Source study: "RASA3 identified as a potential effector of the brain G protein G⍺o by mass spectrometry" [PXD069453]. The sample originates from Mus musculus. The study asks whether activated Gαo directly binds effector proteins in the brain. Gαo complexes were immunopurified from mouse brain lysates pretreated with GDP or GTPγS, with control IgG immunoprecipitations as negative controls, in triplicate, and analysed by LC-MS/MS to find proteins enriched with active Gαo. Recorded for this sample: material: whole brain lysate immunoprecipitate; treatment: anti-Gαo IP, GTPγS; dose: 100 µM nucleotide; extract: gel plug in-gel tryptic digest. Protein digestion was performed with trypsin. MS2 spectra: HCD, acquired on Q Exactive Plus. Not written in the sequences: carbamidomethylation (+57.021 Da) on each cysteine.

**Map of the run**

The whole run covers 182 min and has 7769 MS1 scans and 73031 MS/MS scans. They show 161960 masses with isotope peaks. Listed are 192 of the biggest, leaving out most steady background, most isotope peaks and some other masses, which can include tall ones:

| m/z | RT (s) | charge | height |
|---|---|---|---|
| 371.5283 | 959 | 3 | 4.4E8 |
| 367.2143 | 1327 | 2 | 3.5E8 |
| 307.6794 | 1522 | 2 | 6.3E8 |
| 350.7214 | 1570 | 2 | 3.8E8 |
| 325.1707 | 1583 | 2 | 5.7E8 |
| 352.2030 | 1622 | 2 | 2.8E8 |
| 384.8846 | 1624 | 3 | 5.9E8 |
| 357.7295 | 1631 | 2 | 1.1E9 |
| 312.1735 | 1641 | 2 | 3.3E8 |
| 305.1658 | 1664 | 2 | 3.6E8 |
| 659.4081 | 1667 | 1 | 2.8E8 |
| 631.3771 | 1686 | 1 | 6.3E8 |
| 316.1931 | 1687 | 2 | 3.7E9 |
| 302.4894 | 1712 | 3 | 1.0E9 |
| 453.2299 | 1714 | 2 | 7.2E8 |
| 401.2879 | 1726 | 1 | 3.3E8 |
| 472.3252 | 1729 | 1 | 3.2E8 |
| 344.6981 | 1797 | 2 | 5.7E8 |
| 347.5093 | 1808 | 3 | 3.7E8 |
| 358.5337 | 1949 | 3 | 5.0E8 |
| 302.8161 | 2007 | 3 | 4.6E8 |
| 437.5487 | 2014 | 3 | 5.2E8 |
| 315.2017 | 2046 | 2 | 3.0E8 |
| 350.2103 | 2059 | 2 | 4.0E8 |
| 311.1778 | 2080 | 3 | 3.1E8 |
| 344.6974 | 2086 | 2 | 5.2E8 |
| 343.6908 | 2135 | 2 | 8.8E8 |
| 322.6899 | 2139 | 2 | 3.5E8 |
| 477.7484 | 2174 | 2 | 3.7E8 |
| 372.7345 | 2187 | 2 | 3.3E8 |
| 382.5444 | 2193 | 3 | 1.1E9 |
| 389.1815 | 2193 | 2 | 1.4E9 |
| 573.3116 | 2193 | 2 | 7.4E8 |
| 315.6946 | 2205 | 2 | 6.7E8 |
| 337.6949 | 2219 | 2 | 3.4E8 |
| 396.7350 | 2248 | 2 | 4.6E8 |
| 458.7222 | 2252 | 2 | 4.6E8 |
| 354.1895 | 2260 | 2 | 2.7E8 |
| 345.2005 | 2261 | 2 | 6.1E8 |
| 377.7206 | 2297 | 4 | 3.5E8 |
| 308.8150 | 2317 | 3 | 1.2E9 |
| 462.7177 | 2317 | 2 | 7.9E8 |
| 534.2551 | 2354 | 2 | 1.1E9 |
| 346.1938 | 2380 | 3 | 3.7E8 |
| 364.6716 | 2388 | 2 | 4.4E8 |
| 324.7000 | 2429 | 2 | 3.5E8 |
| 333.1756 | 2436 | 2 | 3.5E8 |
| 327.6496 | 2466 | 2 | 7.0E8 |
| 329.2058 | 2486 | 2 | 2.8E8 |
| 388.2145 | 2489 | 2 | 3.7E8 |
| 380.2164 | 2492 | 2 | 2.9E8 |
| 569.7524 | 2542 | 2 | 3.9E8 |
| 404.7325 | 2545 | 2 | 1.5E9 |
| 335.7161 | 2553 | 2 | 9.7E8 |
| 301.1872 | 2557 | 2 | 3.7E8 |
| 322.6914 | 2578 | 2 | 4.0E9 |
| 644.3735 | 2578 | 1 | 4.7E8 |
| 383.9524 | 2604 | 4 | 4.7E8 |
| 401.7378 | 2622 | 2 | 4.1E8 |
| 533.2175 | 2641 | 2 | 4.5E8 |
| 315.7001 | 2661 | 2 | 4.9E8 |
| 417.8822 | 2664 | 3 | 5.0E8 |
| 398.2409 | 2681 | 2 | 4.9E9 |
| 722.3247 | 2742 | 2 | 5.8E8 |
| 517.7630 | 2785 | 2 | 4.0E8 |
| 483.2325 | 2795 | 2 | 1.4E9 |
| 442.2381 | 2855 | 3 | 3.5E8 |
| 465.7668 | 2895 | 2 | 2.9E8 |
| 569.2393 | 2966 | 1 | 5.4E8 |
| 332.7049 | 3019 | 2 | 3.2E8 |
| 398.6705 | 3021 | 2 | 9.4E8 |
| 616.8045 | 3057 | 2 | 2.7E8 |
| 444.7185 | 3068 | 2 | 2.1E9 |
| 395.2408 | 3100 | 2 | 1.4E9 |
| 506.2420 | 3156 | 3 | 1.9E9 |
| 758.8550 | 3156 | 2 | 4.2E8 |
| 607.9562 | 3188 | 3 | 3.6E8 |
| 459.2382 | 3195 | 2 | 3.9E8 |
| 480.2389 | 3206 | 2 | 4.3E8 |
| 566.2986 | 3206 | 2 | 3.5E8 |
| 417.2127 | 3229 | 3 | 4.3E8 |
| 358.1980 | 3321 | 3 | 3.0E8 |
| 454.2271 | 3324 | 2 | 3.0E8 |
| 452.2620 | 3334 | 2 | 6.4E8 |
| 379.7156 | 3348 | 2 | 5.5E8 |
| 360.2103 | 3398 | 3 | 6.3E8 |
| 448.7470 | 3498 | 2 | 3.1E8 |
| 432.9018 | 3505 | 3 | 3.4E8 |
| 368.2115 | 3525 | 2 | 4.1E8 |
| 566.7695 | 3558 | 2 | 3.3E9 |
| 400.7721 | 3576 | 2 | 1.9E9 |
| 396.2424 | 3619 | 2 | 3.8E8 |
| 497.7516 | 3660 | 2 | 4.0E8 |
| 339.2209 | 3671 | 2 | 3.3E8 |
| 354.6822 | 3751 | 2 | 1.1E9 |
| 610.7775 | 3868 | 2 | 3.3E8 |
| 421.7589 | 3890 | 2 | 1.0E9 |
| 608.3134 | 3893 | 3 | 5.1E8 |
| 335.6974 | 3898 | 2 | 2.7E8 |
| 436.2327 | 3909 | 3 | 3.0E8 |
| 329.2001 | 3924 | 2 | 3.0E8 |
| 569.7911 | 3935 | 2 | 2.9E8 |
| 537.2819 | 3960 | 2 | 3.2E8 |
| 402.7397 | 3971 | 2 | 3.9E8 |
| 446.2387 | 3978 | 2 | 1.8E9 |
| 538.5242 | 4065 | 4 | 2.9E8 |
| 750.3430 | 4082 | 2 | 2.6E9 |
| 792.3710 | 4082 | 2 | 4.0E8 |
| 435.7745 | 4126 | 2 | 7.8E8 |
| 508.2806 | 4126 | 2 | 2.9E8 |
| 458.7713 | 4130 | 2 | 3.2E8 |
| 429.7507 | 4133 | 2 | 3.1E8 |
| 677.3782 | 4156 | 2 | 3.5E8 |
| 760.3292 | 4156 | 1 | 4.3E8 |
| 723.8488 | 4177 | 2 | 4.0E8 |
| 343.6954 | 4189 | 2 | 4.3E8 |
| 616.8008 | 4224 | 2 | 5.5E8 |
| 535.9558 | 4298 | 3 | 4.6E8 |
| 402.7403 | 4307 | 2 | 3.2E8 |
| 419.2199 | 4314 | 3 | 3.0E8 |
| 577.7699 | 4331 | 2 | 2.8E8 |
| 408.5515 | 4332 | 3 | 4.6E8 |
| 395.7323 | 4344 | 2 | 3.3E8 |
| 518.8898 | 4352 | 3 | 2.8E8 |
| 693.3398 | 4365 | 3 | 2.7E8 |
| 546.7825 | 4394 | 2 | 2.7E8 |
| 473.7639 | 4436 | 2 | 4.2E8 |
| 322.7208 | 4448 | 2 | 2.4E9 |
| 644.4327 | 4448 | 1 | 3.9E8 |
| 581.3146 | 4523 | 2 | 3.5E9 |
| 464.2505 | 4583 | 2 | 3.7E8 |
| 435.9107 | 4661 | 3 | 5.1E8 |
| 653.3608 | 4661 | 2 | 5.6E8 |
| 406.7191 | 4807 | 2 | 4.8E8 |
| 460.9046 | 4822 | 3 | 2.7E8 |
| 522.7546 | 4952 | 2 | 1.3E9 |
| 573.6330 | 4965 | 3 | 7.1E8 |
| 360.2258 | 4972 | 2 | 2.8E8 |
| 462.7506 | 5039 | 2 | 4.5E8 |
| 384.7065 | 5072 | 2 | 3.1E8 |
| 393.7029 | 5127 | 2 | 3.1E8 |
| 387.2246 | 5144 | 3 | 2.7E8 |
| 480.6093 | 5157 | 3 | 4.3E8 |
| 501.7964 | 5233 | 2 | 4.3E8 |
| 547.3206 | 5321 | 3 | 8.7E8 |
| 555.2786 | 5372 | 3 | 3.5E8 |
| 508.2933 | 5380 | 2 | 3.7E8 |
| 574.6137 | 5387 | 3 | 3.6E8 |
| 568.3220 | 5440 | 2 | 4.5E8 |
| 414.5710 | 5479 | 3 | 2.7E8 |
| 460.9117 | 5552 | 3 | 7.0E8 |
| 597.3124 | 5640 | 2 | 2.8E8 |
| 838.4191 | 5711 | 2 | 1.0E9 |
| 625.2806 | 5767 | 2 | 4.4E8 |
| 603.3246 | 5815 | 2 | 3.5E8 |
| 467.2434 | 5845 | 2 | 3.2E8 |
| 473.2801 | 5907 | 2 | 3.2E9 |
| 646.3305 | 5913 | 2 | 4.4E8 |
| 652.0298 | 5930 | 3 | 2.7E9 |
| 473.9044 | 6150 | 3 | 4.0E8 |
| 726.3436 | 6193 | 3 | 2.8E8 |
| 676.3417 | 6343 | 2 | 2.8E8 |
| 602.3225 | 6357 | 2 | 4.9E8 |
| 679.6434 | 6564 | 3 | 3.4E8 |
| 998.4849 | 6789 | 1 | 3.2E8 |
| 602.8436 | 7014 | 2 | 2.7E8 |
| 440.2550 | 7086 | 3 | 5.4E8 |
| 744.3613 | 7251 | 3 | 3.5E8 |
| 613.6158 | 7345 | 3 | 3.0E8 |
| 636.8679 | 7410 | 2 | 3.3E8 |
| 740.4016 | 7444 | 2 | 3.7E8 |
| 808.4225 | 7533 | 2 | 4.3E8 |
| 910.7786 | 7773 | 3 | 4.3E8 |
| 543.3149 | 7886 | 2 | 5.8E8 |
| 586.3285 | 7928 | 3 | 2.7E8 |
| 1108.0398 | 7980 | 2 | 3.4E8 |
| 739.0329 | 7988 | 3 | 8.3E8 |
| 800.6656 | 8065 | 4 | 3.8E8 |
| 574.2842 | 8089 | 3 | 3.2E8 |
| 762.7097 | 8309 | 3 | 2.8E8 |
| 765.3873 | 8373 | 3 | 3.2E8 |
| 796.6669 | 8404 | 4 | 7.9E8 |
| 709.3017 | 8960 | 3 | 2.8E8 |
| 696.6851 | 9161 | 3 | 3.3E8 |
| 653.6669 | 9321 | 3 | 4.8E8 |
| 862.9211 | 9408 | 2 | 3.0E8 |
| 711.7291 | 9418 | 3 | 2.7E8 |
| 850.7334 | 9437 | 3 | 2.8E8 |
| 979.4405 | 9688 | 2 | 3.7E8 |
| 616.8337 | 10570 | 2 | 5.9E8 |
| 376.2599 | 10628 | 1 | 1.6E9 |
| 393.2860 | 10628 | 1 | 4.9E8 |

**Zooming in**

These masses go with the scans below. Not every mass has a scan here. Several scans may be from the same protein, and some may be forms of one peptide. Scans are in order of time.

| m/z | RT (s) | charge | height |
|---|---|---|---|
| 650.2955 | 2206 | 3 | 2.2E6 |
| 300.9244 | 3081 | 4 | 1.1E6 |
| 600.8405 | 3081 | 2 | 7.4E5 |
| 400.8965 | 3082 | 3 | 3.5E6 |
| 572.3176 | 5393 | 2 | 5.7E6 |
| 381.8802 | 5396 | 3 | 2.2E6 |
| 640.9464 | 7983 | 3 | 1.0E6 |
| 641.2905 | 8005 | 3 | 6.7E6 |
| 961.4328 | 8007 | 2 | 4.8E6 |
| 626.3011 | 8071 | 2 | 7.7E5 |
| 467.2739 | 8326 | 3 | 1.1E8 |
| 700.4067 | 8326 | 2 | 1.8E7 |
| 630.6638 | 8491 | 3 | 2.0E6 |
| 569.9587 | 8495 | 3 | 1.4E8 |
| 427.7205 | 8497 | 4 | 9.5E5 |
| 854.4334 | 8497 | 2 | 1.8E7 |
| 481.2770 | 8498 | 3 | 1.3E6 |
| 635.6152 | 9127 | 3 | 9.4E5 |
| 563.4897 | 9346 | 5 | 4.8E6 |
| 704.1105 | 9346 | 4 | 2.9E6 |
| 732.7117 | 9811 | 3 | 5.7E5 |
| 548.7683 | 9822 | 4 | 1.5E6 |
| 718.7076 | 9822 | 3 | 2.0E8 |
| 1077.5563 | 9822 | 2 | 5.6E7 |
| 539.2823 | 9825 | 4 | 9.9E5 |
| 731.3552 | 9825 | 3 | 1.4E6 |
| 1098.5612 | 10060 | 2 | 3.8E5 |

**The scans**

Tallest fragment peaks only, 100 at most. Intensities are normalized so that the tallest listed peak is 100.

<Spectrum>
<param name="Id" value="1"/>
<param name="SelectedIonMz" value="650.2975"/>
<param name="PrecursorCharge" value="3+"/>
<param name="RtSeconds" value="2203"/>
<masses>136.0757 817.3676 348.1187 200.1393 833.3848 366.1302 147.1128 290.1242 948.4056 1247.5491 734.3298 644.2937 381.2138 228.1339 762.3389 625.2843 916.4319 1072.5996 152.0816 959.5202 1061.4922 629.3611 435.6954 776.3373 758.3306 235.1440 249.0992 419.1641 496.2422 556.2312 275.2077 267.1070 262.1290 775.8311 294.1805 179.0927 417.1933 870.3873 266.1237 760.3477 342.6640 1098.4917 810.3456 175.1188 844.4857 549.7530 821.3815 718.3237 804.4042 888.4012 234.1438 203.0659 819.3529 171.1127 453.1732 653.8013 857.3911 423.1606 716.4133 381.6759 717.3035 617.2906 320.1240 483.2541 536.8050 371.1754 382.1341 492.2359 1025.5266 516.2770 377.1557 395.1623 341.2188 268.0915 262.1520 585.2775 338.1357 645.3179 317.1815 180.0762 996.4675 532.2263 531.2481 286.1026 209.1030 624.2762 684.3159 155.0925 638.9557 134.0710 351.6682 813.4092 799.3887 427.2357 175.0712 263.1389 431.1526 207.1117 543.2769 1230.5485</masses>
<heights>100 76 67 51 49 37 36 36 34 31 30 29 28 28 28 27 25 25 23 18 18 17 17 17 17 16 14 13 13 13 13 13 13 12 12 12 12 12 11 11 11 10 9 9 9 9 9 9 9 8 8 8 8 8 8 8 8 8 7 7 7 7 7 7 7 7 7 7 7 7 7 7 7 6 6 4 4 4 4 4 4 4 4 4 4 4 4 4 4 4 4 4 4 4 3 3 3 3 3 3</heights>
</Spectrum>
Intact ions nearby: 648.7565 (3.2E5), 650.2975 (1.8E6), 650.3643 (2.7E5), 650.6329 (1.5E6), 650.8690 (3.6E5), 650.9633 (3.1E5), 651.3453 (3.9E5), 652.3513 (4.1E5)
Matched peaks: {"833.3848": "y7", "147.1128": "y1", "948.4056": "y8", "1247.5491": "y11", "644.2937": "prec-H2O+++", "381.2138": "y3", "762.3389": "y6", "625.2843": "y5", "1061.4922": "y9", "435.6954": "b7-H2O++", "776.3373": "b13-NH3++", "249.0992": "b2-NH3", "496.2422": "y4", "775.8311": "b13-H2O++", "294.1805": "y2", "417.1933": "y7++", "870.3873": "b7-H2O", "266.1237": "b2", "342.6640": "b5-H2O++", "1098.4917": "b9-H2O", "549.7530": "b9-H2O++", "718.3237": "b12-H2O++", "888.4012": "b7", "819.3529": "b14-H2O++", "453.1732": "internal DAHE", "653.8013": "b11-H2O++", "381.6759": "y6++", "371.1754": "b6-H2O++", "382.1341": "internal HED", "492.2359": "b8-H2O++", "377.1557": "b3-H2O", "395.1623": "b3", "585.2775": "b10-H2O++", "532.2263": "b4", "531.2481": "y9++", "624.2762": "y11++", "684.3159": "b5-H2O", "351.6682": "b5++", "1230.5485": "y11-NH3"}
Proposed sequence: HQEHK(+42.01)GEIDAHEDSFK
P(correct): 55%
Alternative assignments: (+42.01)-HQEHKGEIDAHEDSFK (confidence 20%); another sequence or form (confidence 25%)
The site of the modification is ambiguous.

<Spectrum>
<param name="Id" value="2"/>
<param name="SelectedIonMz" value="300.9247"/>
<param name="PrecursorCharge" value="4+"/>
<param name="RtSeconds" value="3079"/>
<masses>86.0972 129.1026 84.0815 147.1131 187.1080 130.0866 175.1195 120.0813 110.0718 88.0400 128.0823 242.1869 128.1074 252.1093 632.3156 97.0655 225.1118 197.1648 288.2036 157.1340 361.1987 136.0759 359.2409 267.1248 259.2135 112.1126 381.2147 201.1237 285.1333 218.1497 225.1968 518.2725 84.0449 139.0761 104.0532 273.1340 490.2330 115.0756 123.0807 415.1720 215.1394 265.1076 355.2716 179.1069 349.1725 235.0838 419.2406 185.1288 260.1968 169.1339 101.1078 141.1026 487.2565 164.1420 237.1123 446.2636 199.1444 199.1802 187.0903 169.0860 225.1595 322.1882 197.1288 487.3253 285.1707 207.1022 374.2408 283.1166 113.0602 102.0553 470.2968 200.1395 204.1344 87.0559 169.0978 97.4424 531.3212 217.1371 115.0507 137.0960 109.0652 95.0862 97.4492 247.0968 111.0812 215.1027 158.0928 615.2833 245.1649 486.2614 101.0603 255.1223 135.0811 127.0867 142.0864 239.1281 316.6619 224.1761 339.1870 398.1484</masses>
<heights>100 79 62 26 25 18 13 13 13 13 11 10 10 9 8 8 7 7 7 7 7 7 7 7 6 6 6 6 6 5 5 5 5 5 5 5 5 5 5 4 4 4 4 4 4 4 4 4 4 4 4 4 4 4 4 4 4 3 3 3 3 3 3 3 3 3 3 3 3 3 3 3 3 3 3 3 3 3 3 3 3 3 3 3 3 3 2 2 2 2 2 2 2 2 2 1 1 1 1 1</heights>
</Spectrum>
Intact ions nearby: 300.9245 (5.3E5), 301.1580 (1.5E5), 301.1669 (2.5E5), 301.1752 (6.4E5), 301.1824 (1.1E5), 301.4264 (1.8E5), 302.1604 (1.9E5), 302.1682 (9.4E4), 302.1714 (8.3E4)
Matched peaks: {"86.0972": "Imm-L/I", "129.1026": "y1-H2O", "84.0815": "Imm-K-NH3", "147.1131": "y1", "130.0866": "y1-NH3", "110.0718": "Imm-H", "88.0400": "Imm-D", "242.1869": "b2", "632.3156": "y5", "136.0759": "Imm-Y", "381.2147": "y3", "201.1237": "y2-NH3", "218.1497": "y2", "518.2725": "y4", "415.1720": "internal NHY", "355.2716": "b3", "169.1339": "b3-H2O++", "101.1078": "a1", "225.1595": "b2-NH3", "470.2968": "b4", "200.1395": "y2-H2O", "87.0559": "Imm-N", "615.2833": "y5-NH3", "316.6619": "y5++", "224.1761": "b2-H2O"}
Proposed sequence: KLIDVNHYAK
P(correct): 99%
Alternative assignments: none in contention

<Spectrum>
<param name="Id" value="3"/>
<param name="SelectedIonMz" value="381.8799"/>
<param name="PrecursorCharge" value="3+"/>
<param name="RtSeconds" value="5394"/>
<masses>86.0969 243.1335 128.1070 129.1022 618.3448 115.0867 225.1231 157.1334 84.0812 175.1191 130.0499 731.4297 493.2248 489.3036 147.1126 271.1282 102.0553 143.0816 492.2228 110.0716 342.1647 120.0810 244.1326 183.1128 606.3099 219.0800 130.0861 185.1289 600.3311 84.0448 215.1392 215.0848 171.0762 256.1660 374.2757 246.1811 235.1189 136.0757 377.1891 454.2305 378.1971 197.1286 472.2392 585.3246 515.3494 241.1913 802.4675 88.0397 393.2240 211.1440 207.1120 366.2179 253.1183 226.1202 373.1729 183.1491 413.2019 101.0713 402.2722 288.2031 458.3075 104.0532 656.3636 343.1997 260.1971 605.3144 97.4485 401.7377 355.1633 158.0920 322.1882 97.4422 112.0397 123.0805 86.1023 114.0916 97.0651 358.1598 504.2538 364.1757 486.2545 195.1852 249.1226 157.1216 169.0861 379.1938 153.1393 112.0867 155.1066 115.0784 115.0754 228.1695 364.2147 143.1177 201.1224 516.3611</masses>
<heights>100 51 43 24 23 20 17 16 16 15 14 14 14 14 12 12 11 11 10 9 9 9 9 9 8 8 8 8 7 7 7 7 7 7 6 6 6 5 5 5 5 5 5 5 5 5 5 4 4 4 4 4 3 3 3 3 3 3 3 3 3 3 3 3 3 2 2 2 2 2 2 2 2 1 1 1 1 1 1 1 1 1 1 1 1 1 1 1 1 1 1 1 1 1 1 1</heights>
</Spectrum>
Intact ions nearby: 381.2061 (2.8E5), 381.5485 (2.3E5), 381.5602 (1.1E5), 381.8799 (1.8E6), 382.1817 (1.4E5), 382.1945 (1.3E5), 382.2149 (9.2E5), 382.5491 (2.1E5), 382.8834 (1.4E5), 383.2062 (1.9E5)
Matched peaks: {"86.0969": "Imm-L/I", "243.1335": "a2", "129.1022": "y1-H2O", "618.3448": "y5", "115.0867": "internal AA-CO", "157.1334": "internal LA-CO", "84.0812": "Imm-K-NH3", "130.0499": "a1", "731.4297": "y6", "489.3036": "y4", "147.1126": "y1", "271.1282": "b2", "102.0553": "Imm-E", "143.0816": "internal AA", "342.1647": "b3", "130.0861": "y1-NH3", "185.1289": "internal LA", "600.3311": "y5-H2O", "84.0448": "Imm-E-H2O", "256.1660": "internal LAA", "374.2757": "y3", "246.1811": "y2", "472.2392": "internal EDKV", "802.4675": "y7", "88.0397": "Imm-D", "393.2240": "y7-NH3++", "366.2179": "y6++", "253.1183": "b2-H2O", "373.1729": "internal EDK", "413.2019": "b4", "343.1997": "internal DKV", "401.7377": "y7++", "355.1633": "internal EDK-H2O", "358.1598": "internal LED", "486.2545": "internal LEDK", "228.1695": "y2-H2O"}
Proposed sequence: (+42.01)-DLAALEDKVK
P(correct): 85%
Alternative assignments: another sequence or form (confidence 15%)

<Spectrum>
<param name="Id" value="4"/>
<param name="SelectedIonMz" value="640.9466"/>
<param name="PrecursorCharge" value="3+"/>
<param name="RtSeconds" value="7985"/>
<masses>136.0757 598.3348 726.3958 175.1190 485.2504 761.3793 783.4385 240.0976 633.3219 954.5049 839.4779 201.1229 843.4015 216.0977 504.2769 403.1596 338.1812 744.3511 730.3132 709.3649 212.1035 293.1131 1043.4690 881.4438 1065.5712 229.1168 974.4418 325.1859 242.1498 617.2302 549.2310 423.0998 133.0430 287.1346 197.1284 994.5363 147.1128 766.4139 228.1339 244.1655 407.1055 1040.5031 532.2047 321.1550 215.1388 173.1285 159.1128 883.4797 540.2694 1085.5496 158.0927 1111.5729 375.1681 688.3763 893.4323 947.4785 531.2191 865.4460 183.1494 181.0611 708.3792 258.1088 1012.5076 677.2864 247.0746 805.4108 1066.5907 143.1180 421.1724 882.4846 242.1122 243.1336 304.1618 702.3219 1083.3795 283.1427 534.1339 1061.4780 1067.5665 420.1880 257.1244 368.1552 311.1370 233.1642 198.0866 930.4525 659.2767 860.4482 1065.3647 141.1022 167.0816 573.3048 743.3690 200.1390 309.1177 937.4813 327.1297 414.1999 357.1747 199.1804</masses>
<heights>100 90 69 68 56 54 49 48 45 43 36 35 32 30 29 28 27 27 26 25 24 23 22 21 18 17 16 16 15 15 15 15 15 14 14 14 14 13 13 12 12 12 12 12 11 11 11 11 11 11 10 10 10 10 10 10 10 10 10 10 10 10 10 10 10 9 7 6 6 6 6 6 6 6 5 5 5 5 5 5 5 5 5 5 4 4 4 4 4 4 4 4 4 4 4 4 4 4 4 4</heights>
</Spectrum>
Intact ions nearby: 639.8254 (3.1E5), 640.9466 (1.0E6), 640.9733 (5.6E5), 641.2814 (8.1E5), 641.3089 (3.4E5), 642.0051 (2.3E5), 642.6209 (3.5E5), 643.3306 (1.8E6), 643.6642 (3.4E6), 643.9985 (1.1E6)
Matched peaks: {"136.0757": "Imm-Y", "598.3348": "y4", "726.3958": "y5", "175.1190": "y1", "485.2504": "y3", "240.0976": "b2", "954.5049": "y7", "839.4779": "y6", "403.1596": "b3", "338.1812": "y2", "709.3649": "y5-NH3", "212.1035": "a2", "549.2310": "internal QYEQ", "423.0998": "internal CM(+15.99)D", "133.0430": "Imm-C(cam)", "532.2047": "b4", "321.1550": "y2-NH3", "158.0927": "y1-NH3", "375.1681": "a3", "421.1724": "internal QYE", "937.4813": "y7-NH3", "357.1747": "internal DLQ"}
Proposed sequence: (-17.03)-QQYEQCM(+15.99)DLQLFYR
P(correct): 99%
Alternative assignments: none in contention

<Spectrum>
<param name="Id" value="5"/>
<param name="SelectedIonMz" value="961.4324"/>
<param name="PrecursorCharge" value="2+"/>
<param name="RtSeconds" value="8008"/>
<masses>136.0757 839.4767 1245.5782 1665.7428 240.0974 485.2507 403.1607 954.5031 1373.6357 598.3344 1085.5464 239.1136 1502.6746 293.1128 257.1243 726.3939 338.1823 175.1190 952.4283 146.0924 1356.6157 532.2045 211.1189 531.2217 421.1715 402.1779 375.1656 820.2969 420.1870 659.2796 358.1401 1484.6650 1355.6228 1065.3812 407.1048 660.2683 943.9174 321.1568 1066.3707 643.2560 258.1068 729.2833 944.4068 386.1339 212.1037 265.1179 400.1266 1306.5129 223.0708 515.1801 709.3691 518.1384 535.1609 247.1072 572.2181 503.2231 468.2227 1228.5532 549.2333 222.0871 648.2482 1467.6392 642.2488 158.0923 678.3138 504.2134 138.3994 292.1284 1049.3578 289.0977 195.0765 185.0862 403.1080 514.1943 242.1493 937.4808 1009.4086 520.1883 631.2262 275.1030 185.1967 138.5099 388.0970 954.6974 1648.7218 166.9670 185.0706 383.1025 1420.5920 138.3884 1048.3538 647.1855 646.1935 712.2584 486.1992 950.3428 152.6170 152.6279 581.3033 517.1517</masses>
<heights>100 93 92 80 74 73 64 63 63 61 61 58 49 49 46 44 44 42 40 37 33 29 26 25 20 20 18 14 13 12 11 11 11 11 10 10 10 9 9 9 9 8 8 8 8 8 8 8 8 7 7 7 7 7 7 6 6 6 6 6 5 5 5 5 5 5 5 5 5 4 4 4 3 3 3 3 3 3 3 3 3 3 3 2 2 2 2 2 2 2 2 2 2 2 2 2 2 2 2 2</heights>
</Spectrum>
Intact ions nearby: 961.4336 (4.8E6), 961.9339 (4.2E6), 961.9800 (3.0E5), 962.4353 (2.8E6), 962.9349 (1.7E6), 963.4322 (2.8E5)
Relative to scan 4, the neutral mass is about 1.03 Da heavier. Recurring here: scan 4's y1, y2, y3, y4, y5, y6 and y7.
Matched peaks: {"136.0757": "Imm-Y", "839.4767": "y6", "1245.5782": "y9", "1665.7428": "y12", "240.0974": "b2-NH3", "485.2507": "y3", "403.1607": "b3-NH3", "954.5031": "y7", "1373.6357": "y10", "598.3344": "y4", "1085.5464": "y8", "239.1136": "b2-H2O", "1502.6746": "y11", "293.1128": "internal YE", "257.1243": "b2", "726.3939": "y5", "338.1823": "y2", "175.1190": "y1", "952.4283": "prec-H2O++", "1356.6157": "y10-NH3", "532.2045": "b4-NH3", "531.2217": "b4-H2O", "421.1715": "internal QYE", "402.1779": "b3-H2O", "820.2969": "b6-NH3", "420.1870": "b3", "659.2796": "b5-H2O", "1484.6650": "y11-H2O", "1355.6228": "y10-H2O", "1065.3812": "b8-H2O", "407.1048": "internal CMD", "660.2683": "b5-NH3", "321.1568": "y2-NH3", "258.1068": "internal EQ", "265.1179": "internal YE-CO", "1306.5129": "b10-H2O", "709.3691": "y5-NH3", "535.1609": "internal QCMD", "468.2227": "y3-NH3", "1228.5532": "y9-NH3", "549.2333": "b4", "158.0923": "y1-NH3", "678.3138": "y10-H2O++", "292.1284": "internal QY", "289.0977": "internal QC", "242.1493": "internal LQ", "937.4808": "y7-NH3", "520.1883": "internal CMDL", "275.1030": "internal YE-H2O", "1648.7218": "y12-NH3", "1420.5920": "b11-NH3", "950.3428": "b7-H2O", "581.3033": "y4-NH3"}
Proposed sequence: QQYEQCMDLQLFYR
P(correct): 99%
Alternative assignments: none in contention

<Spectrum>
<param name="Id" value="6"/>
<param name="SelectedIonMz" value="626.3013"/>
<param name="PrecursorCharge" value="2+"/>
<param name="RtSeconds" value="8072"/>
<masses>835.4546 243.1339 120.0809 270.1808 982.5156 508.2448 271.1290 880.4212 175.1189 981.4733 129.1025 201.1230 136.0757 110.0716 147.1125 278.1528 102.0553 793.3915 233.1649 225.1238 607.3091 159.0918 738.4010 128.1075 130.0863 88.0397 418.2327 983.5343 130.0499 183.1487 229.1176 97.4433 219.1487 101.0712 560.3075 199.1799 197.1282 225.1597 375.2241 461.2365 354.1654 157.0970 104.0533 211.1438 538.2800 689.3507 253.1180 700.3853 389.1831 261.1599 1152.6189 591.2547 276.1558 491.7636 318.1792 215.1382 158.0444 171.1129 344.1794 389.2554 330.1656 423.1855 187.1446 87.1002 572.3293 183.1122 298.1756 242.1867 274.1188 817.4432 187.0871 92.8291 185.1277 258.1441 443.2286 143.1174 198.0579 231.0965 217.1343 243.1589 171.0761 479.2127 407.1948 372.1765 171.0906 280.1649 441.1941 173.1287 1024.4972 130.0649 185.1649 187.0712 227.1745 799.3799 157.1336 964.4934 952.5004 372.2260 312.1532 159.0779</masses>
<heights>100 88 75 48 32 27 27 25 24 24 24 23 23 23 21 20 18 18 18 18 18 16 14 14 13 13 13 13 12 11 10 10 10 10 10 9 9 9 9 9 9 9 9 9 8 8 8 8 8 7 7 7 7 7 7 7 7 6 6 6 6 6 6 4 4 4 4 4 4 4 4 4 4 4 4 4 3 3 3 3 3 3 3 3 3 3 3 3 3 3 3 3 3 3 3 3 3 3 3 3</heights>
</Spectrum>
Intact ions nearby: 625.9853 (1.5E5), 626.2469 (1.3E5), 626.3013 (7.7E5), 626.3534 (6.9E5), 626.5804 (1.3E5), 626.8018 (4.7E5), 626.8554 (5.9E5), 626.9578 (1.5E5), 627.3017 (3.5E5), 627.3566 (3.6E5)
Matched peaks: {"243.1339": "a2", "508.2448": "y4", "271.1290": "b2", "880.4212": "y7", "981.4733": "y8", "129.1025": "y1-H2O", "147.1125": "y1", "278.1528": "y2", "102.0553": "Imm-E", "793.3915": "y6", "607.3091": "y5", "159.0918": "Imm-W", "130.0863": "y1-NH3", "88.0397": "Imm-D", "130.0499": "a1", "354.1654": "b3-H2O", "104.0533": "Imm-M", "253.1180": "b2-H2O", "389.1831": "y3-H2O", "158.0444": "b1", "344.1794": "a3", "330.1656": "internal VTE", "407.1948": "y3", "372.1765": "b3", "441.1941": "b4-H2O", "312.1532": "internal VTE-H2O"}
Proposed sequence: (+42.01)-DLTSWVTEMK
P(correct): 85%
Alternative assignments: another sequence or form (confidence 15%)

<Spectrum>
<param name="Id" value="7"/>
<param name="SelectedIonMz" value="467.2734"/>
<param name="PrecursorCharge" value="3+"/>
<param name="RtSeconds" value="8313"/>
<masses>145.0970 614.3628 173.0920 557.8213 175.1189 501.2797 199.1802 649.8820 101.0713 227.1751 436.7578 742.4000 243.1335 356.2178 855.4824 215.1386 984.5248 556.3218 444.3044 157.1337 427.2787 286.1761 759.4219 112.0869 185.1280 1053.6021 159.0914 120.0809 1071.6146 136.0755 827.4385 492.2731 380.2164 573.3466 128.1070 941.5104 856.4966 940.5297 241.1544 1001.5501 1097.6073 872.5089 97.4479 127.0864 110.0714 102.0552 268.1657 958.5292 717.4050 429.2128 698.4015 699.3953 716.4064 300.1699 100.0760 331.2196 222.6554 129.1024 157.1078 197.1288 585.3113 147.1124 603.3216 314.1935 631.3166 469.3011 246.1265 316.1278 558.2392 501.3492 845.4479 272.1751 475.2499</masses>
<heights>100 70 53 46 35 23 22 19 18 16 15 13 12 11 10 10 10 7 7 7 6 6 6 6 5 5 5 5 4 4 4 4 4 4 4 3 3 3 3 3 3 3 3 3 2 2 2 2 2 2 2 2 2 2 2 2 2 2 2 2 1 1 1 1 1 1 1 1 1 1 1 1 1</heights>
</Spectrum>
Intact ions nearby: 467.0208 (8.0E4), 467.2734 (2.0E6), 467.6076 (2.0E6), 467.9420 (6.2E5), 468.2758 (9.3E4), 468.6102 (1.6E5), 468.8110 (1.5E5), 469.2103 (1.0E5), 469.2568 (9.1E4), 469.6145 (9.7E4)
Matched peaks: {"145.0970": "a2", "614.3628": "y9++", "173.0920": "b2", "557.8213": "y8++", "175.1189": "y1", "501.2797": "y7++", "199.1802": "internal LL-CO", "649.8820": "y10++", "227.1751": "internal LL", "436.7578": "y6++", "742.4000": "y5-NH3", "243.1335": "internal LE", "356.2178": "internal LLE", "855.4824": "y6-NH3", "215.1386": "internal LE-CO", "984.5248": "y7-NH3", "556.3218": "y4-NH3", "444.3044": "y3", "157.1337": "internal AL-CO", "427.2787": "y3-NH3", "286.1761": "b3", "759.4219": "y5", "112.0869": "Imm-R-NH3", "185.1280": "internal AL", "159.0914": "Imm-W", "492.2731": "y7-H2O++", "380.2164": "y5++", "573.3466": "y4", "1001.5501": "y7", "1097.6073": "y8-NH3", "872.5089": "y6", "102.0552": "Imm-E", "268.1657": "b3-H2O", "429.2128": "internal ELW", "300.1699": "internal LW", "331.2196": "y2", "222.6554": "y3++", "157.1078": "y1-H2O", "585.3113": "internal WELR", "314.1935": "y2-NH3", "469.3011": "internal LLEL", "316.1278": "internal WE", "272.1751": "internal LW-CO"}
Proposed sequence: TALLELWELRR
P(correct): 99%
Alternative assignments: none in contention

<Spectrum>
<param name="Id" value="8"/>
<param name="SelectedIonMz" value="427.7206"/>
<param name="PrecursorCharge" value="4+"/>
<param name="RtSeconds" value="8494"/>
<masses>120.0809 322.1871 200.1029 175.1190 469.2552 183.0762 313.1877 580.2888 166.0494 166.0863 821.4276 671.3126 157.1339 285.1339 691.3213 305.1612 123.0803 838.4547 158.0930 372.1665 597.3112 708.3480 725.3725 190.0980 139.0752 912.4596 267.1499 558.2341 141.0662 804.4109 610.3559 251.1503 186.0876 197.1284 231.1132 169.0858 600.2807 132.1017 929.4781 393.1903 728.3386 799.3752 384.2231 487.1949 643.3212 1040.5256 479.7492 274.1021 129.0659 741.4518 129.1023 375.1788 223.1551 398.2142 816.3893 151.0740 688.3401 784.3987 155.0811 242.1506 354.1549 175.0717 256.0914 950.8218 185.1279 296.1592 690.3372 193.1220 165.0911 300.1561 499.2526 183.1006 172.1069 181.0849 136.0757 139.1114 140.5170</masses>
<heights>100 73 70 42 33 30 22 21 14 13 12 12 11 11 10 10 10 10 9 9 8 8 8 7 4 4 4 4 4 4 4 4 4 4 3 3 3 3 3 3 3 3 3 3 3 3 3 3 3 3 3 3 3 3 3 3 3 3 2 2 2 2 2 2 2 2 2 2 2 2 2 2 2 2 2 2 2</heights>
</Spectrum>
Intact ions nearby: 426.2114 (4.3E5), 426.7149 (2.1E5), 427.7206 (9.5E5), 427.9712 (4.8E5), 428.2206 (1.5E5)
Matched peaks: {"120.0809": "Imm-F", "322.1871": "y2", "200.1029": "b2", "175.1190": "y1", "469.2552": "y3", "183.0762": "b2-NH3", "313.1877": "b3", "580.2888": "y4-NH3", "821.4276": "y6-NH3", "157.1339": "internal LA-CO", "285.1339": "internal FH", "305.1612": "y2-NH3", "838.4547": "y6", "158.0930": "y1-NH3", "372.1665": "internal SFH", "597.3112": "y4", "708.3480": "y5-NH3", "725.3725": "y5", "251.1503": "internal HL", "384.2231": "b4", "487.1949": "internal DSFH", "479.7492": "y7-NH3++", "274.1021": "internal ADS", "223.1551": "internal HL-CO", "242.1506": "internal QL", "354.1549": "internal SFH-H2O", "256.0914": "internal ADS-H2O", "185.1279": "internal LA", "296.1592": "b3-NH3", "300.1561": "internal LAD", "499.2526": "b5", "172.1069": "a2"}
Proposed sequence: AQLADSFHLQQFFR
P(correct): 99%
Alternative assignments: none in contention

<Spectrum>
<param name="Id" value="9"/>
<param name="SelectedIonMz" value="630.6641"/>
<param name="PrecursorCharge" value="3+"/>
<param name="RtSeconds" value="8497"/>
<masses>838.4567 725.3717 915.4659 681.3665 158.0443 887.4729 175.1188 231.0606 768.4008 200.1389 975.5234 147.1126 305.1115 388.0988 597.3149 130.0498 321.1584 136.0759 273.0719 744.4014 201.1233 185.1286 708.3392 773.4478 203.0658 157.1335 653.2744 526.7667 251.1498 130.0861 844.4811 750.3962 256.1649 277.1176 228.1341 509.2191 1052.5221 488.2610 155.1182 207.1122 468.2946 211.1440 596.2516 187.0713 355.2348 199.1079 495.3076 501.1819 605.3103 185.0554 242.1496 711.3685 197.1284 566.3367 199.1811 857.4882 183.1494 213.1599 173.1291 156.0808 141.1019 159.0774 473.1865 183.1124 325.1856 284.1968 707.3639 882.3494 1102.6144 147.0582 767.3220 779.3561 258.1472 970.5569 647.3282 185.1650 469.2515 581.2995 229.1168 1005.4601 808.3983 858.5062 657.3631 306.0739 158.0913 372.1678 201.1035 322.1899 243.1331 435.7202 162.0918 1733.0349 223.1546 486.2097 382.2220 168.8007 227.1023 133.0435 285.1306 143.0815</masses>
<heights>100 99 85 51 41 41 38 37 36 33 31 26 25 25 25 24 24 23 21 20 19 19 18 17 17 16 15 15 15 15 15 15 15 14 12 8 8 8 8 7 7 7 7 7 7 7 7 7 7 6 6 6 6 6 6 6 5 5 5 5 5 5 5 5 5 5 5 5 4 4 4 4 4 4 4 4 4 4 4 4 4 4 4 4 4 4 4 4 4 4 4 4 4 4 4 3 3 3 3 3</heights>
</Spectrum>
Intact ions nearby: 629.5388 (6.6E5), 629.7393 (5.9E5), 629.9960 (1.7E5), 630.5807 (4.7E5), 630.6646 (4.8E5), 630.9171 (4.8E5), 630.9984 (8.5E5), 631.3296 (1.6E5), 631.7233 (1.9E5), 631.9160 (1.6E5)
Relative to scan 8, the neutral mass is about 182.12 Da heavier. The peaks in common include scan 8's y1, y2, y3, y4, y5 and y6. Shifted by that mass: scan 8's b2 to 382.2220 (b3 here), b3 to 495.3076 (b4 here), b4 to 566.3367 (b5 here), b5 to 681.3665 (b6 here).
Matched peaks: {"838.4567": "y6", "725.3717": "y5", "915.4659": "b8", "681.3665": "b6", "887.4729": "a8", "175.1188": "y1", "768.4008": "b7", "975.5234": "y7", "597.3149": "y4", "185.1286": "internal LA", "708.3392": "y5-NH3", "203.0658": "internal DS", "157.1335": "internal LA-CO", "526.7667": "b9++", "251.1498": "internal HL", "750.3962": "b7-H2O", "1052.5221": "b9", "488.2610": "y7++", "187.0713": "internal AD", "495.3076": "b4", "605.3103": "y9++", "185.0554": "internal DS-H2O", "242.1496": "internal QL", "711.3685": "b12++", "566.3367": "b5", "159.0774": "internal AD-CO", "469.2515": "y3", "158.0913": "y1-NH3", "372.1678": "internal SFH", "322.1899": "y2", "223.1546": "internal HL-CO", "382.2220": "b3"}
Proposed sequence: (+26.02)-RAQLADSFHLQQFFR
P(correct): 55%
Alternative assignments: another sequence or form (confidence 45%)

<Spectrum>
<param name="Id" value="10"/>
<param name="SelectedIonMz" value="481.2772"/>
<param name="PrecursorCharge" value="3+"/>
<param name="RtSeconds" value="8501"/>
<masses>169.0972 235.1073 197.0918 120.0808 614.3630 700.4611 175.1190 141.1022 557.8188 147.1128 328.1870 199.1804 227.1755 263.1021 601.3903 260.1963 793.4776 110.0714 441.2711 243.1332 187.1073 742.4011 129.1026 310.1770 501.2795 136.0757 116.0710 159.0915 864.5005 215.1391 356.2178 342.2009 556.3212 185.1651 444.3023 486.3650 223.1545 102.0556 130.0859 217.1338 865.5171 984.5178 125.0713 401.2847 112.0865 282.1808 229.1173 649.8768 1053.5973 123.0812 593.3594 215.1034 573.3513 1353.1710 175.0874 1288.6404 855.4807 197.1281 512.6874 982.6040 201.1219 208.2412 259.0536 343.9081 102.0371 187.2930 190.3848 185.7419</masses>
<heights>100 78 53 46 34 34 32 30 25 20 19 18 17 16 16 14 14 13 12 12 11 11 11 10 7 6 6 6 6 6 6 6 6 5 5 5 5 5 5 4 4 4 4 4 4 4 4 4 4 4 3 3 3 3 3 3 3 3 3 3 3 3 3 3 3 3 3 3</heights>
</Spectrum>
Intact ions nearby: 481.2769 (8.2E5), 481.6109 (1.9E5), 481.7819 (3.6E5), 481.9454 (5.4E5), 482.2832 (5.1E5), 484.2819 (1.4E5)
Relative to scan 7, the neutral mass is about 42.01 Da heavier. Shared peaks include scan 7's y1, y3, y4, y7++, y8++, y9++ and y10++. Shifted by that mass: scan 7's b2 to 215.1034, b3 to 328.1870.
Matched peaks: {"197.0918": "b2-H2O", "614.3630": "y9++", "175.1190": "y1", "557.8188": "y8++", "328.1870": "b3", "441.2711": "b4", "187.1073": "a2", "742.4011": "y5-NH3", "310.1770": "b3-H2O", "501.2795": "y7++", "116.0710": "a1", "159.0915": "Imm-W", "356.2178": "internal LLE", "556.3212": "y4-NH3", "444.3023": "y3", "102.0556": "Imm-E", "984.5178": "y7-NH3", "112.0865": "Imm-R-NH3", "649.8768": "y10++", "215.1034": "b2", "573.3513": "y4", "855.4807": "y6-NH3"}
Proposed sequence: (+42.01)-TALLELWELRR
P(correct): 90%
Alternative assignments: none in contention

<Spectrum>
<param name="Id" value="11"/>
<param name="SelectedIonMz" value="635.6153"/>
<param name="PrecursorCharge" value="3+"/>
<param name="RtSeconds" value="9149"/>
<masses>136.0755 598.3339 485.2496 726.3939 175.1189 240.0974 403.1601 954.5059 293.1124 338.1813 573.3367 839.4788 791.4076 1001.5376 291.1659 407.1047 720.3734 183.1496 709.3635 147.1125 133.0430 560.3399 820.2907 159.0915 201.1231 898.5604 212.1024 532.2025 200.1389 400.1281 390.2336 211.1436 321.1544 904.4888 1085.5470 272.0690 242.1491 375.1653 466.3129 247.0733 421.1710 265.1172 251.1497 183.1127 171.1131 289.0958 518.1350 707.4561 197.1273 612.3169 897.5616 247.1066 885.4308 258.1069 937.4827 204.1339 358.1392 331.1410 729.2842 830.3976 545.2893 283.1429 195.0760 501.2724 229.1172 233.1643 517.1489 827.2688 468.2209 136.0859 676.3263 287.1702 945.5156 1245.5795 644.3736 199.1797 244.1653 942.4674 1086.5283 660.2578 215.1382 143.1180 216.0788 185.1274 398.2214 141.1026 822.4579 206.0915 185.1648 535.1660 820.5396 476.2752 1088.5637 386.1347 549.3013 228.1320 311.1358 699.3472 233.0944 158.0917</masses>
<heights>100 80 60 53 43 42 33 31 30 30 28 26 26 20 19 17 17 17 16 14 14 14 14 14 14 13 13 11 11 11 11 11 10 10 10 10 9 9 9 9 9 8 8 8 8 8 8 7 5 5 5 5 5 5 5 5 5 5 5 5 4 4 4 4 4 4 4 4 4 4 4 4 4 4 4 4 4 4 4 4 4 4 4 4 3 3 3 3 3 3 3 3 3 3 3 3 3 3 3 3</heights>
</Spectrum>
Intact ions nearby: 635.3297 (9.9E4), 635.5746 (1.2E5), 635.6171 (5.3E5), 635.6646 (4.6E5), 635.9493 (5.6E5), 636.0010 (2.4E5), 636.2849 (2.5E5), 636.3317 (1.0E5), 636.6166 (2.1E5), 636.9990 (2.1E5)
Relative to scan 4, this peptide measures about 15.99 Da lighter. Recurring here: scan 4's b4, y1, y2, y3, y4, y5, y6 and y7.
Matched peaks: {"136.0755": "Imm-Y", "598.3339": "y4", "485.2496": "y3", "726.3939": "y5", "175.1189": "y1", "240.0974": "b2", "403.1601": "b3", "954.5059": "y7", "293.1124": "internal YE", "338.1813": "y2", "839.4788": "y6", "407.1047": "internal CMD", "709.3635": "y5-NH3", "133.0430": "Imm-C(cam)", "820.2907": "b6", "201.1231": "internal DL-CO", "212.1024": "a2", "532.2025": "b4", "321.1544": "y2-NH3", "1085.5470": "y8", "242.1491": "internal LQ", "375.1653": "a3", "247.0733": "internal MD", "421.1710": "internal QYE", "265.1172": "internal YE-CO", "289.0958": "internal QC", "258.1069": "internal EQ", "937.4827": "y7-NH3", "283.1429": "internal FY-CO", "229.1172": "internal DL", "468.2209": "y3-NH3", "1245.5795": "y9", "660.2578": "b5", "822.4579": "y6-NH3", "535.1660": "internal QCMD", "386.1347": "b3-NH3", "311.1358": "internal FY", "158.0917": "y1-NH3"}
Proposed sequence: (-17.03)-QQYEQCMDLQLFYR
P(correct): 99%
Alternative assignments: none in contention

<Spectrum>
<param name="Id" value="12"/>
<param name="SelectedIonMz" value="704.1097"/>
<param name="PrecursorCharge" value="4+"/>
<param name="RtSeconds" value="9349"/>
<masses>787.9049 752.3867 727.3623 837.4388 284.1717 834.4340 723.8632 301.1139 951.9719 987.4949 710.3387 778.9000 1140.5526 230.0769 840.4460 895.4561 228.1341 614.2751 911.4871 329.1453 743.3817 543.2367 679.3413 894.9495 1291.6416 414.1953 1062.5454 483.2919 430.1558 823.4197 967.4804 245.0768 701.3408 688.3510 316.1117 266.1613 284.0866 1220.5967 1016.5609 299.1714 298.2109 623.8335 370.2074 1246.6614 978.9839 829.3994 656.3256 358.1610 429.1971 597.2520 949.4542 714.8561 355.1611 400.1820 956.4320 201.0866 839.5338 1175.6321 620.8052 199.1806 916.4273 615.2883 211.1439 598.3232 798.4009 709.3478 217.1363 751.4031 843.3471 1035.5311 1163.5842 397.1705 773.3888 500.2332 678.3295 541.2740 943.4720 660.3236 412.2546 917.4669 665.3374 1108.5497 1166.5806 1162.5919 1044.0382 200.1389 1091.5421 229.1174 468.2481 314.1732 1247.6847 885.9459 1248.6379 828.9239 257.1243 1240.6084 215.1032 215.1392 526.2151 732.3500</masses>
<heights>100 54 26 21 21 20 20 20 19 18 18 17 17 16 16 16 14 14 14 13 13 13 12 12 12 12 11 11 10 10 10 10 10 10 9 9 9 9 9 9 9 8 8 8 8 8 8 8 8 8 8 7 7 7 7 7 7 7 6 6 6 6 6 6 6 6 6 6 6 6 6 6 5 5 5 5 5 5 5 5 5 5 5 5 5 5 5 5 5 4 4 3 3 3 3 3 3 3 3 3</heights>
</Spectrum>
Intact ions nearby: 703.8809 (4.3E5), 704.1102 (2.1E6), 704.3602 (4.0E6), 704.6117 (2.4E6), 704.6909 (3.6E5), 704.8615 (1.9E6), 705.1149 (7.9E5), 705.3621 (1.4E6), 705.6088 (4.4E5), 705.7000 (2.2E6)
Matched peaks: {"787.9049": "y14++", "752.3867": "y13++", "727.3623": "b7", "837.4388": "y15++", "284.1717": "y2", "834.4340": "y6", "301.1139": "internal NAD", "951.9719": "y17++", "987.4949": "y18++", "710.3387": "b7-NH3", "778.9000": "y14-H2O++", "1140.5526": "b11", "230.0769": "internal ND", "840.4460": "b8", "895.4561": "y16++ 13C", "228.1341": "internal IN", "911.4871": "b9", "329.1453": "internal NDV", "743.3817": "y13-H2O++", "679.3413": "y11-H2O++", "894.9495": "y16++", "414.1953": "internal INAD", "1062.5454": "y8", "483.2919": "b5", "430.1558": "internal NADE", "823.4197": "b8-NH3", "245.0768": "internal DE", "688.3510": "y11++", "316.1117": "internal ADE", "266.1613": "y2-H2O", "299.1714": "internal INA", "298.2109": "b3", "623.8335": "y10++", "1246.6614": "y10", "978.9839": "y18-NH3++", "358.1610": "internal DEL", "429.1971": "internal ADEL", "949.4542": "y7", "400.1820": "internal ANDV", "201.0866": "internal AE", "1175.6321": "y9", "598.3232": "b6", "709.3478": "b7-H2O", "1035.5311": "y19-NH3++", "678.3295": "y5", "541.2740": "y4", "943.4720": "y17-NH3++", "660.3236": "y5-H2O", "412.2546": "b4", "1108.5497": "y20++", "1044.0382": "y19++", "200.1389": "internal IN-CO", "229.1174": "internal LD", "314.1732": "internal ELA", "885.9459": "y16-H2O++", "828.9239": "y15-NH3++", "215.1032": "internal DV"}
Proposed sequence: ALINADELANDVAGAEALLDRHQEHK
P(correct): 99%
Alternative assignments: none in contention

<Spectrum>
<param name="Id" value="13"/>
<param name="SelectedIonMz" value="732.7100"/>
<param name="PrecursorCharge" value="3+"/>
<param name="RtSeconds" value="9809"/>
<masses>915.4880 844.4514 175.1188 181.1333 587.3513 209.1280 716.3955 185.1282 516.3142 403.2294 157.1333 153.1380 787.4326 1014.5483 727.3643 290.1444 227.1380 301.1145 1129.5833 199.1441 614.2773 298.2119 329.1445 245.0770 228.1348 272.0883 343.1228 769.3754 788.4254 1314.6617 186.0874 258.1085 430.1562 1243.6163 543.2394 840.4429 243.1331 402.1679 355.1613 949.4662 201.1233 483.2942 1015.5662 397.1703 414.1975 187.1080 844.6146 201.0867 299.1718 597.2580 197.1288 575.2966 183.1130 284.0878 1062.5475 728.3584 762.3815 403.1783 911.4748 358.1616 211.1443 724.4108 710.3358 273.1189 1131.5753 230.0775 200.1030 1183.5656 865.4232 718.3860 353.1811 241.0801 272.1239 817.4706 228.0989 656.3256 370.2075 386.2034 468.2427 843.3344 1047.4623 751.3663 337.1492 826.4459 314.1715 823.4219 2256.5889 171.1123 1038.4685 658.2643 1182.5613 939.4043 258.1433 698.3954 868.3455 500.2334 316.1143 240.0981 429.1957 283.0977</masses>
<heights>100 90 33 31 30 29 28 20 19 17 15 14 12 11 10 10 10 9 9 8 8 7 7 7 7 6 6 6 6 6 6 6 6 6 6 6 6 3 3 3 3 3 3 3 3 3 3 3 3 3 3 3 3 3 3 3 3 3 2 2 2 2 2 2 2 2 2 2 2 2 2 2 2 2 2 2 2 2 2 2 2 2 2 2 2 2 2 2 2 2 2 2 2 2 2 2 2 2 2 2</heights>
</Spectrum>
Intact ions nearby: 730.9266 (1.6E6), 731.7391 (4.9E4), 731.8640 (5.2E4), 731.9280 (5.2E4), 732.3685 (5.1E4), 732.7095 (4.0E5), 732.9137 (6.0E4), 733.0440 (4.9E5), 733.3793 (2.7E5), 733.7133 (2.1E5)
Matched peaks: none made
Proposed sequence: unidentified

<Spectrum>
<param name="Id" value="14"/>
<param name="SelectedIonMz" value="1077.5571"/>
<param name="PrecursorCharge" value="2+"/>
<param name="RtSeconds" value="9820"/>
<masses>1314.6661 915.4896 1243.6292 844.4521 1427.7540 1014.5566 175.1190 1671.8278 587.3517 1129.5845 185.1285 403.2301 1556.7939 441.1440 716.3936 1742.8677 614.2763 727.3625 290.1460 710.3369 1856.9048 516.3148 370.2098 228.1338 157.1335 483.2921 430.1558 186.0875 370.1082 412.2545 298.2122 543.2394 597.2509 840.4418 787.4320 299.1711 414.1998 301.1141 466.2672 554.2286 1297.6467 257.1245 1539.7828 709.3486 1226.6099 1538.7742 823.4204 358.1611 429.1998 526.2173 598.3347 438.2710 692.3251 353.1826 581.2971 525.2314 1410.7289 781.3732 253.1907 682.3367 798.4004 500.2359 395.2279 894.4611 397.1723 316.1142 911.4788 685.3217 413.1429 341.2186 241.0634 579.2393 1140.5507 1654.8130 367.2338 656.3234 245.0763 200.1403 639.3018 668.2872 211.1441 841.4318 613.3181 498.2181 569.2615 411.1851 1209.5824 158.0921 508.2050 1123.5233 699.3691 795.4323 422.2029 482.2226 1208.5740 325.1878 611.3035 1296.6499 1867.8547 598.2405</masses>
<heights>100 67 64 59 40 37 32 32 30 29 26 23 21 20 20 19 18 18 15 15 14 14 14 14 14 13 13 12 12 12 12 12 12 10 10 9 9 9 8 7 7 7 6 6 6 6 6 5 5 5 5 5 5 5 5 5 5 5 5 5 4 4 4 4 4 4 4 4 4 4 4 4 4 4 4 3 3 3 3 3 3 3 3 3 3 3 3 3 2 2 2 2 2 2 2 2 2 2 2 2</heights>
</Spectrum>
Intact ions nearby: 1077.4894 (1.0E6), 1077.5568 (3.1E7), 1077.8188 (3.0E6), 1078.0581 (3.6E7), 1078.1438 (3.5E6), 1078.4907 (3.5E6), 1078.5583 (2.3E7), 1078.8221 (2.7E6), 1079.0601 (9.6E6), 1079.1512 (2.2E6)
Compared with scan 12, the neutral mass is about 659.31 Da lighter. The peaks in common include scan 12's b3, b4, b5, b7, b8, b9 and b11. Shifted by that mass: scan 12's y6 to 175.1190 (y1 here), y7 to 290.1460 (y2 here), y8 to 403.2301 (y3 here), y9 to 516.3148 (y4 here), y10 to 587.3517 (y5 here).
Matched peaks: {"1314.6661": "y13", "915.4896": "y9", "1243.6292": "y12", "844.4521": "y8", "1427.7540": "y14", "1014.5566": "y10", "175.1190": "y1", "1671.8278": "y16", "587.3517": "y5", "1129.5845": "y11", "185.1285": "b2", "403.2301": "y3", "1556.7939": "y15", "716.3936": "y6", "1742.8677": "y17", "727.3625": "b7", "290.1460": "y2", "710.3369": "b7-NH3", "1856.9048": "y18", "516.3148": "y4", "228.1338": "internal IN", "157.1335": "a2", "483.2921": "b5", "430.1558": "internal NADE", "186.0875": "internal NA", "412.2545": "b4", "298.2122": "b3", "840.4418": "b8", "787.4320": "y7", "299.1711": "internal INA", "414.1998": "internal INAD", "301.1141": "internal NAD", "466.2672": "b5-NH3", "1297.6467": "y13-NH3", "1539.7828": "y15-H2O 13C", "709.3486": "b7-H2O", "1226.6099": "y12-NH3", "1538.7742": "y15-H2O", "823.4204": "b8-NH3", "358.1611": "internal DEL", "429.1998": "internal ADEL", "581.2971": "b6-NH3", "1410.7289": "y14-NH3", "395.2279": "b4-NH3", "894.4611": "b9-NH3", "316.1142": "internal ADE", "911.4788": "b9", "341.2186": "internal LIN", "1140.5507": "b11", "245.0763": "internal DE", "200.1403": "internal IN-CO", "613.3181": "y12-H2O++", "158.0921": "y1-NH3", "1123.5233": "b11-NH3", "699.3691": "y6-NH3", "1296.6499": "y13-H2O"}
Proposed sequence: ALINADELANDVAGAEALLDR
P(correct): 99%
Alternative assignments: none in contention

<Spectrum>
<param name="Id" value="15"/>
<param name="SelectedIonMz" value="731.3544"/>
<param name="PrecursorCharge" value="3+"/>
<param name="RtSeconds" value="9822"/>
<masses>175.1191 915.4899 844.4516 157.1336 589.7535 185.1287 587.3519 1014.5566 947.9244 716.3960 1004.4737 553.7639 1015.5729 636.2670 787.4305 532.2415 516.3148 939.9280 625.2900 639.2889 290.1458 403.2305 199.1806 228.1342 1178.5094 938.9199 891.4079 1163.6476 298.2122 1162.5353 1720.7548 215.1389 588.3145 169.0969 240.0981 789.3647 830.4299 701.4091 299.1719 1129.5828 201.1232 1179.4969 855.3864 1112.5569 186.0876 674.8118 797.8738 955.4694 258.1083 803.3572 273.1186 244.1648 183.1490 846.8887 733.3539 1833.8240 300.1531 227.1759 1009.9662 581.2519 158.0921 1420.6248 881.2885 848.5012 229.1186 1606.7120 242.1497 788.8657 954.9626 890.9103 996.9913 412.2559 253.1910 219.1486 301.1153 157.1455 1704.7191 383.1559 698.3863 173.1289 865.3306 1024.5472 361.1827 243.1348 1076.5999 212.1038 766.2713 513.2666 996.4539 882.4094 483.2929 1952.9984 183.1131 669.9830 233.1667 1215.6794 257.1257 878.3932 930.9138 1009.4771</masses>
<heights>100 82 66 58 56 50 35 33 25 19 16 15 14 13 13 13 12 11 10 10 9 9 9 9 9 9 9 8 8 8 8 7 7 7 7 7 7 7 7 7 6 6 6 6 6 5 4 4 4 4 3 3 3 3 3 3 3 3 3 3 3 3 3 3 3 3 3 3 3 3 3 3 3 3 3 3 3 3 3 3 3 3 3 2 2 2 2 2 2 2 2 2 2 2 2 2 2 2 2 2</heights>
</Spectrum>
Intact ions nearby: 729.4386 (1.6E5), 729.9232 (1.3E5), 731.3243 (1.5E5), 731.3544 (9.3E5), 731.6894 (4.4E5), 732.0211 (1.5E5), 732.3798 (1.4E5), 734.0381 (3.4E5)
Against scan 14, this peptide measures about 37.94 Da heavier. Recurring here: scan 14's y4, y5, y6, y7, y8, y9, y10 and y11. Moved by the same mass: that scan's b8 to 878.3932, b11 to 1178.5094.
Matched peaks: {"175.1191": "y1", "915.4899": "y9", "844.4516": "y8", "157.1336": "a2", "185.1287": "b2", "587.3519": "y5", "1014.5566": "y10", "947.9244": "y18++", "716.3960": "y6", "1004.4737": "y19++", "636.2670": "b6", "787.4305": "y7", "516.3148": "y4", "290.1458": "y2", "403.2305": "y3", "199.1806": "internal LI-CO", "228.1342": "internal IN", "1178.5094": "b11", "938.9199": "y18-H2O++", "298.2122": "b3", "215.1389": "internal EL-CO", "240.0981": "internal GAE-H2O", "299.1719": "internal INA", "1129.5828": "y11", "201.1232": "internal LD-CO", "855.3864": "y16++", "1112.5569": "y11-NH3", "186.0876": "internal NA", "258.1083": "internal GAE", "273.1186": "y2-NH3", "227.1759": "internal LI", "158.0921": "y1-NH3", "229.1186": "internal LD", "890.9103": "y17++", "412.2559": "b4", "301.1153": "internal AND", "698.3863": "y6-H2O", "243.1348": "internal EL", "483.2929": "b5", "669.9830": "y19+++", "878.3932": "b8"}
Proposed sequence: ALINADELANDVAGAEALLDR plus a calcium ion in place of two protons (+37.947 Da), site not determined
P(correct): 90%
Alternative assignments: none in contention

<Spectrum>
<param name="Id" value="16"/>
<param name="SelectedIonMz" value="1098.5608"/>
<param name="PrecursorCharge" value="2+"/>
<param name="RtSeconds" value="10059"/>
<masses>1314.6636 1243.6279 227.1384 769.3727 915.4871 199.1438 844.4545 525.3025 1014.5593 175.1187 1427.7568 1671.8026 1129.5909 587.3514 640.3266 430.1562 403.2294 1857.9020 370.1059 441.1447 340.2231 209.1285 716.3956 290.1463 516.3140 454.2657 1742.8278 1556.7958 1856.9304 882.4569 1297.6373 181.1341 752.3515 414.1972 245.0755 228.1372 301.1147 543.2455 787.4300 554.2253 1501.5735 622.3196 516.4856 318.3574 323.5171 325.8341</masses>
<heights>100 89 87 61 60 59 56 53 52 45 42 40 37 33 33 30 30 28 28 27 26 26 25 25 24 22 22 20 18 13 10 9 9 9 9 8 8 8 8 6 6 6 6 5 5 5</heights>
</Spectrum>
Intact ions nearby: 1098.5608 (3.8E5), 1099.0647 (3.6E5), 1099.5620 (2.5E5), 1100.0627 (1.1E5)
Compared with scan 14, this peptide measures about 42.01 Da heavier. Shared peaks include that scan's y9, y10, y11, y12, y13, y14, y15 and y16. Shifted by that mass: scan 14's b2 to 227.1384, b3 to 340.2231, b4 to 454.2657, b5 to 525.3025, b7 to 769.3727.
Matched peaks: {"1314.6636": "y13", "1243.6279": "y12", "227.1384": "b2", "769.3727": "b7", "915.4871": "y9", "199.1438": "a2", "844.4545": "y8", "525.3025": "b5", "1014.5593": "y10", "175.1187": "y1", "1427.7568": "y14", "1671.8026": "y16", "1129.5909": "y11", "587.3514": "y5", "640.3266": "b6", "430.1562": "internal NADE", "403.2294": "y3", "340.2231": "b3", "209.1285": "b2-H2O", "716.3956": "y6", "290.1463": "y2", "516.3140": "y4", "454.2657": "b4", "1556.7958": "y15", "882.4569": "b8", "1297.6373": "y13-NH3", "752.3515": "b7-NH3", "414.1972": "internal INAD", "245.0755": "internal DE", "301.1147": "internal NAD", "787.4300": "y7", "622.3196": "y12++"}
Proposed sequence: (+42.01)-ALINADELANDVAGAEALLDR
P(correct): 80%
Alternative assignments: another sequence or form (confidence 20%)

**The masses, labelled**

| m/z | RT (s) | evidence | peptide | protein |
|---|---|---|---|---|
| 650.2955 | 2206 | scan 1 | HQEHK(+42.01)GEIDAHEDSFK (uncertain) | Sptan1, if the peptide is right |
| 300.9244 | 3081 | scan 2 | KLIDVNHYAK | Sptan1 |
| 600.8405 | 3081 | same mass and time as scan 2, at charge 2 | KLIDVNHYAK | Sptan1 |
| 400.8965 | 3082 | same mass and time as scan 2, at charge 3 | KLIDVNHYAK | Sptan1 |
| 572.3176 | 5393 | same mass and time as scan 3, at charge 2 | (+42.01)-DLAALEDKVK | Sptan1 |
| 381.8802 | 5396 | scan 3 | (+42.01)-DLAALEDKVK | Sptan1 |
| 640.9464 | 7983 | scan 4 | (-17.03)-QQYEQCM(+15.99)DLQLFYR | Sptan1 |
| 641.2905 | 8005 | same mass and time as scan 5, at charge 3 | QQYEQCMDLQLFYR | Sptan1 |
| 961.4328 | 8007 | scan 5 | QQYEQCMDLQLFYR | Sptan1 |
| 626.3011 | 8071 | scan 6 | (+42.01)-DLTSWVTEMK | Sptan1 |
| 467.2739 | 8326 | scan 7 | TALLELWELRR | Sptan1 |
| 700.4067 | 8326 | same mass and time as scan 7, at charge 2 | TALLELWELRR | Sptan1 |
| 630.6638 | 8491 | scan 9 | (+26.02)-RAQLADSFHLQQFFR (uncertain) | Sptan1, if the peptide is right |
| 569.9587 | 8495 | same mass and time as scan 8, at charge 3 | AQLADSFHLQQFFR | Sptan1 |
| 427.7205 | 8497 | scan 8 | AQLADSFHLQQFFR | Sptan1 |
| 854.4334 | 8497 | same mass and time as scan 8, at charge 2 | AQLADSFHLQQFFR | Sptan1 |
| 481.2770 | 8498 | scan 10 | (+42.01)-TALLELWELRR | Sptan1 |
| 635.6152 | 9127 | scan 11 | (-17.03)-QQYEQCMDLQLFYR | Sptan1 |
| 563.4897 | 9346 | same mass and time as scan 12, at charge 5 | ALINADELANDVAGAEALLDRHQEHK | Sptan1 |
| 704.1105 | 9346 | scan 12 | ALINADELANDVAGAEALLDRHQEHK | Sptan1 |
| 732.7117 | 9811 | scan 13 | no label | - |
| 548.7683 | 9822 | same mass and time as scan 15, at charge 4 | ALINADELANDVAGAEALLDR with a calcium ion in place of two protons (+37.947 Da) (unlocalised) | Sptan1 |
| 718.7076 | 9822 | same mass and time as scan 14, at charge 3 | ALINADELANDVAGAEALLDR | Sptan1 |
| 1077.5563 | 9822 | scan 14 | ALINADELANDVAGAEALLDR | Sptan1 |
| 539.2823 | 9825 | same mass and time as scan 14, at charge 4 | ALINADELANDVAGAEALLDR | Sptan1 |
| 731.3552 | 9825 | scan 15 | ALINADELANDVAGAEALLDR with a calcium ion in place of two protons (+37.947 Da) (unlocalised) | Sptan1 |
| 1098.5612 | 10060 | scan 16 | (+42.01)-ALINADELANDVAGAEALLDR (uncertain) | Sptan1, if the peptide is right |

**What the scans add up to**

- Scans 2, 3, 4, 5, 6, 7, 8, 10, 11, 12, 14 and 15: 8 peptides of Spectrin alpha chain, non-erythrocytic 1 (Sptan1, P16546). These scans cover residues 303-312, 372-407, 450-474, 567-580 and 637-646 of its 2472 residues. Scans 1, 9 and 16 may belong here too.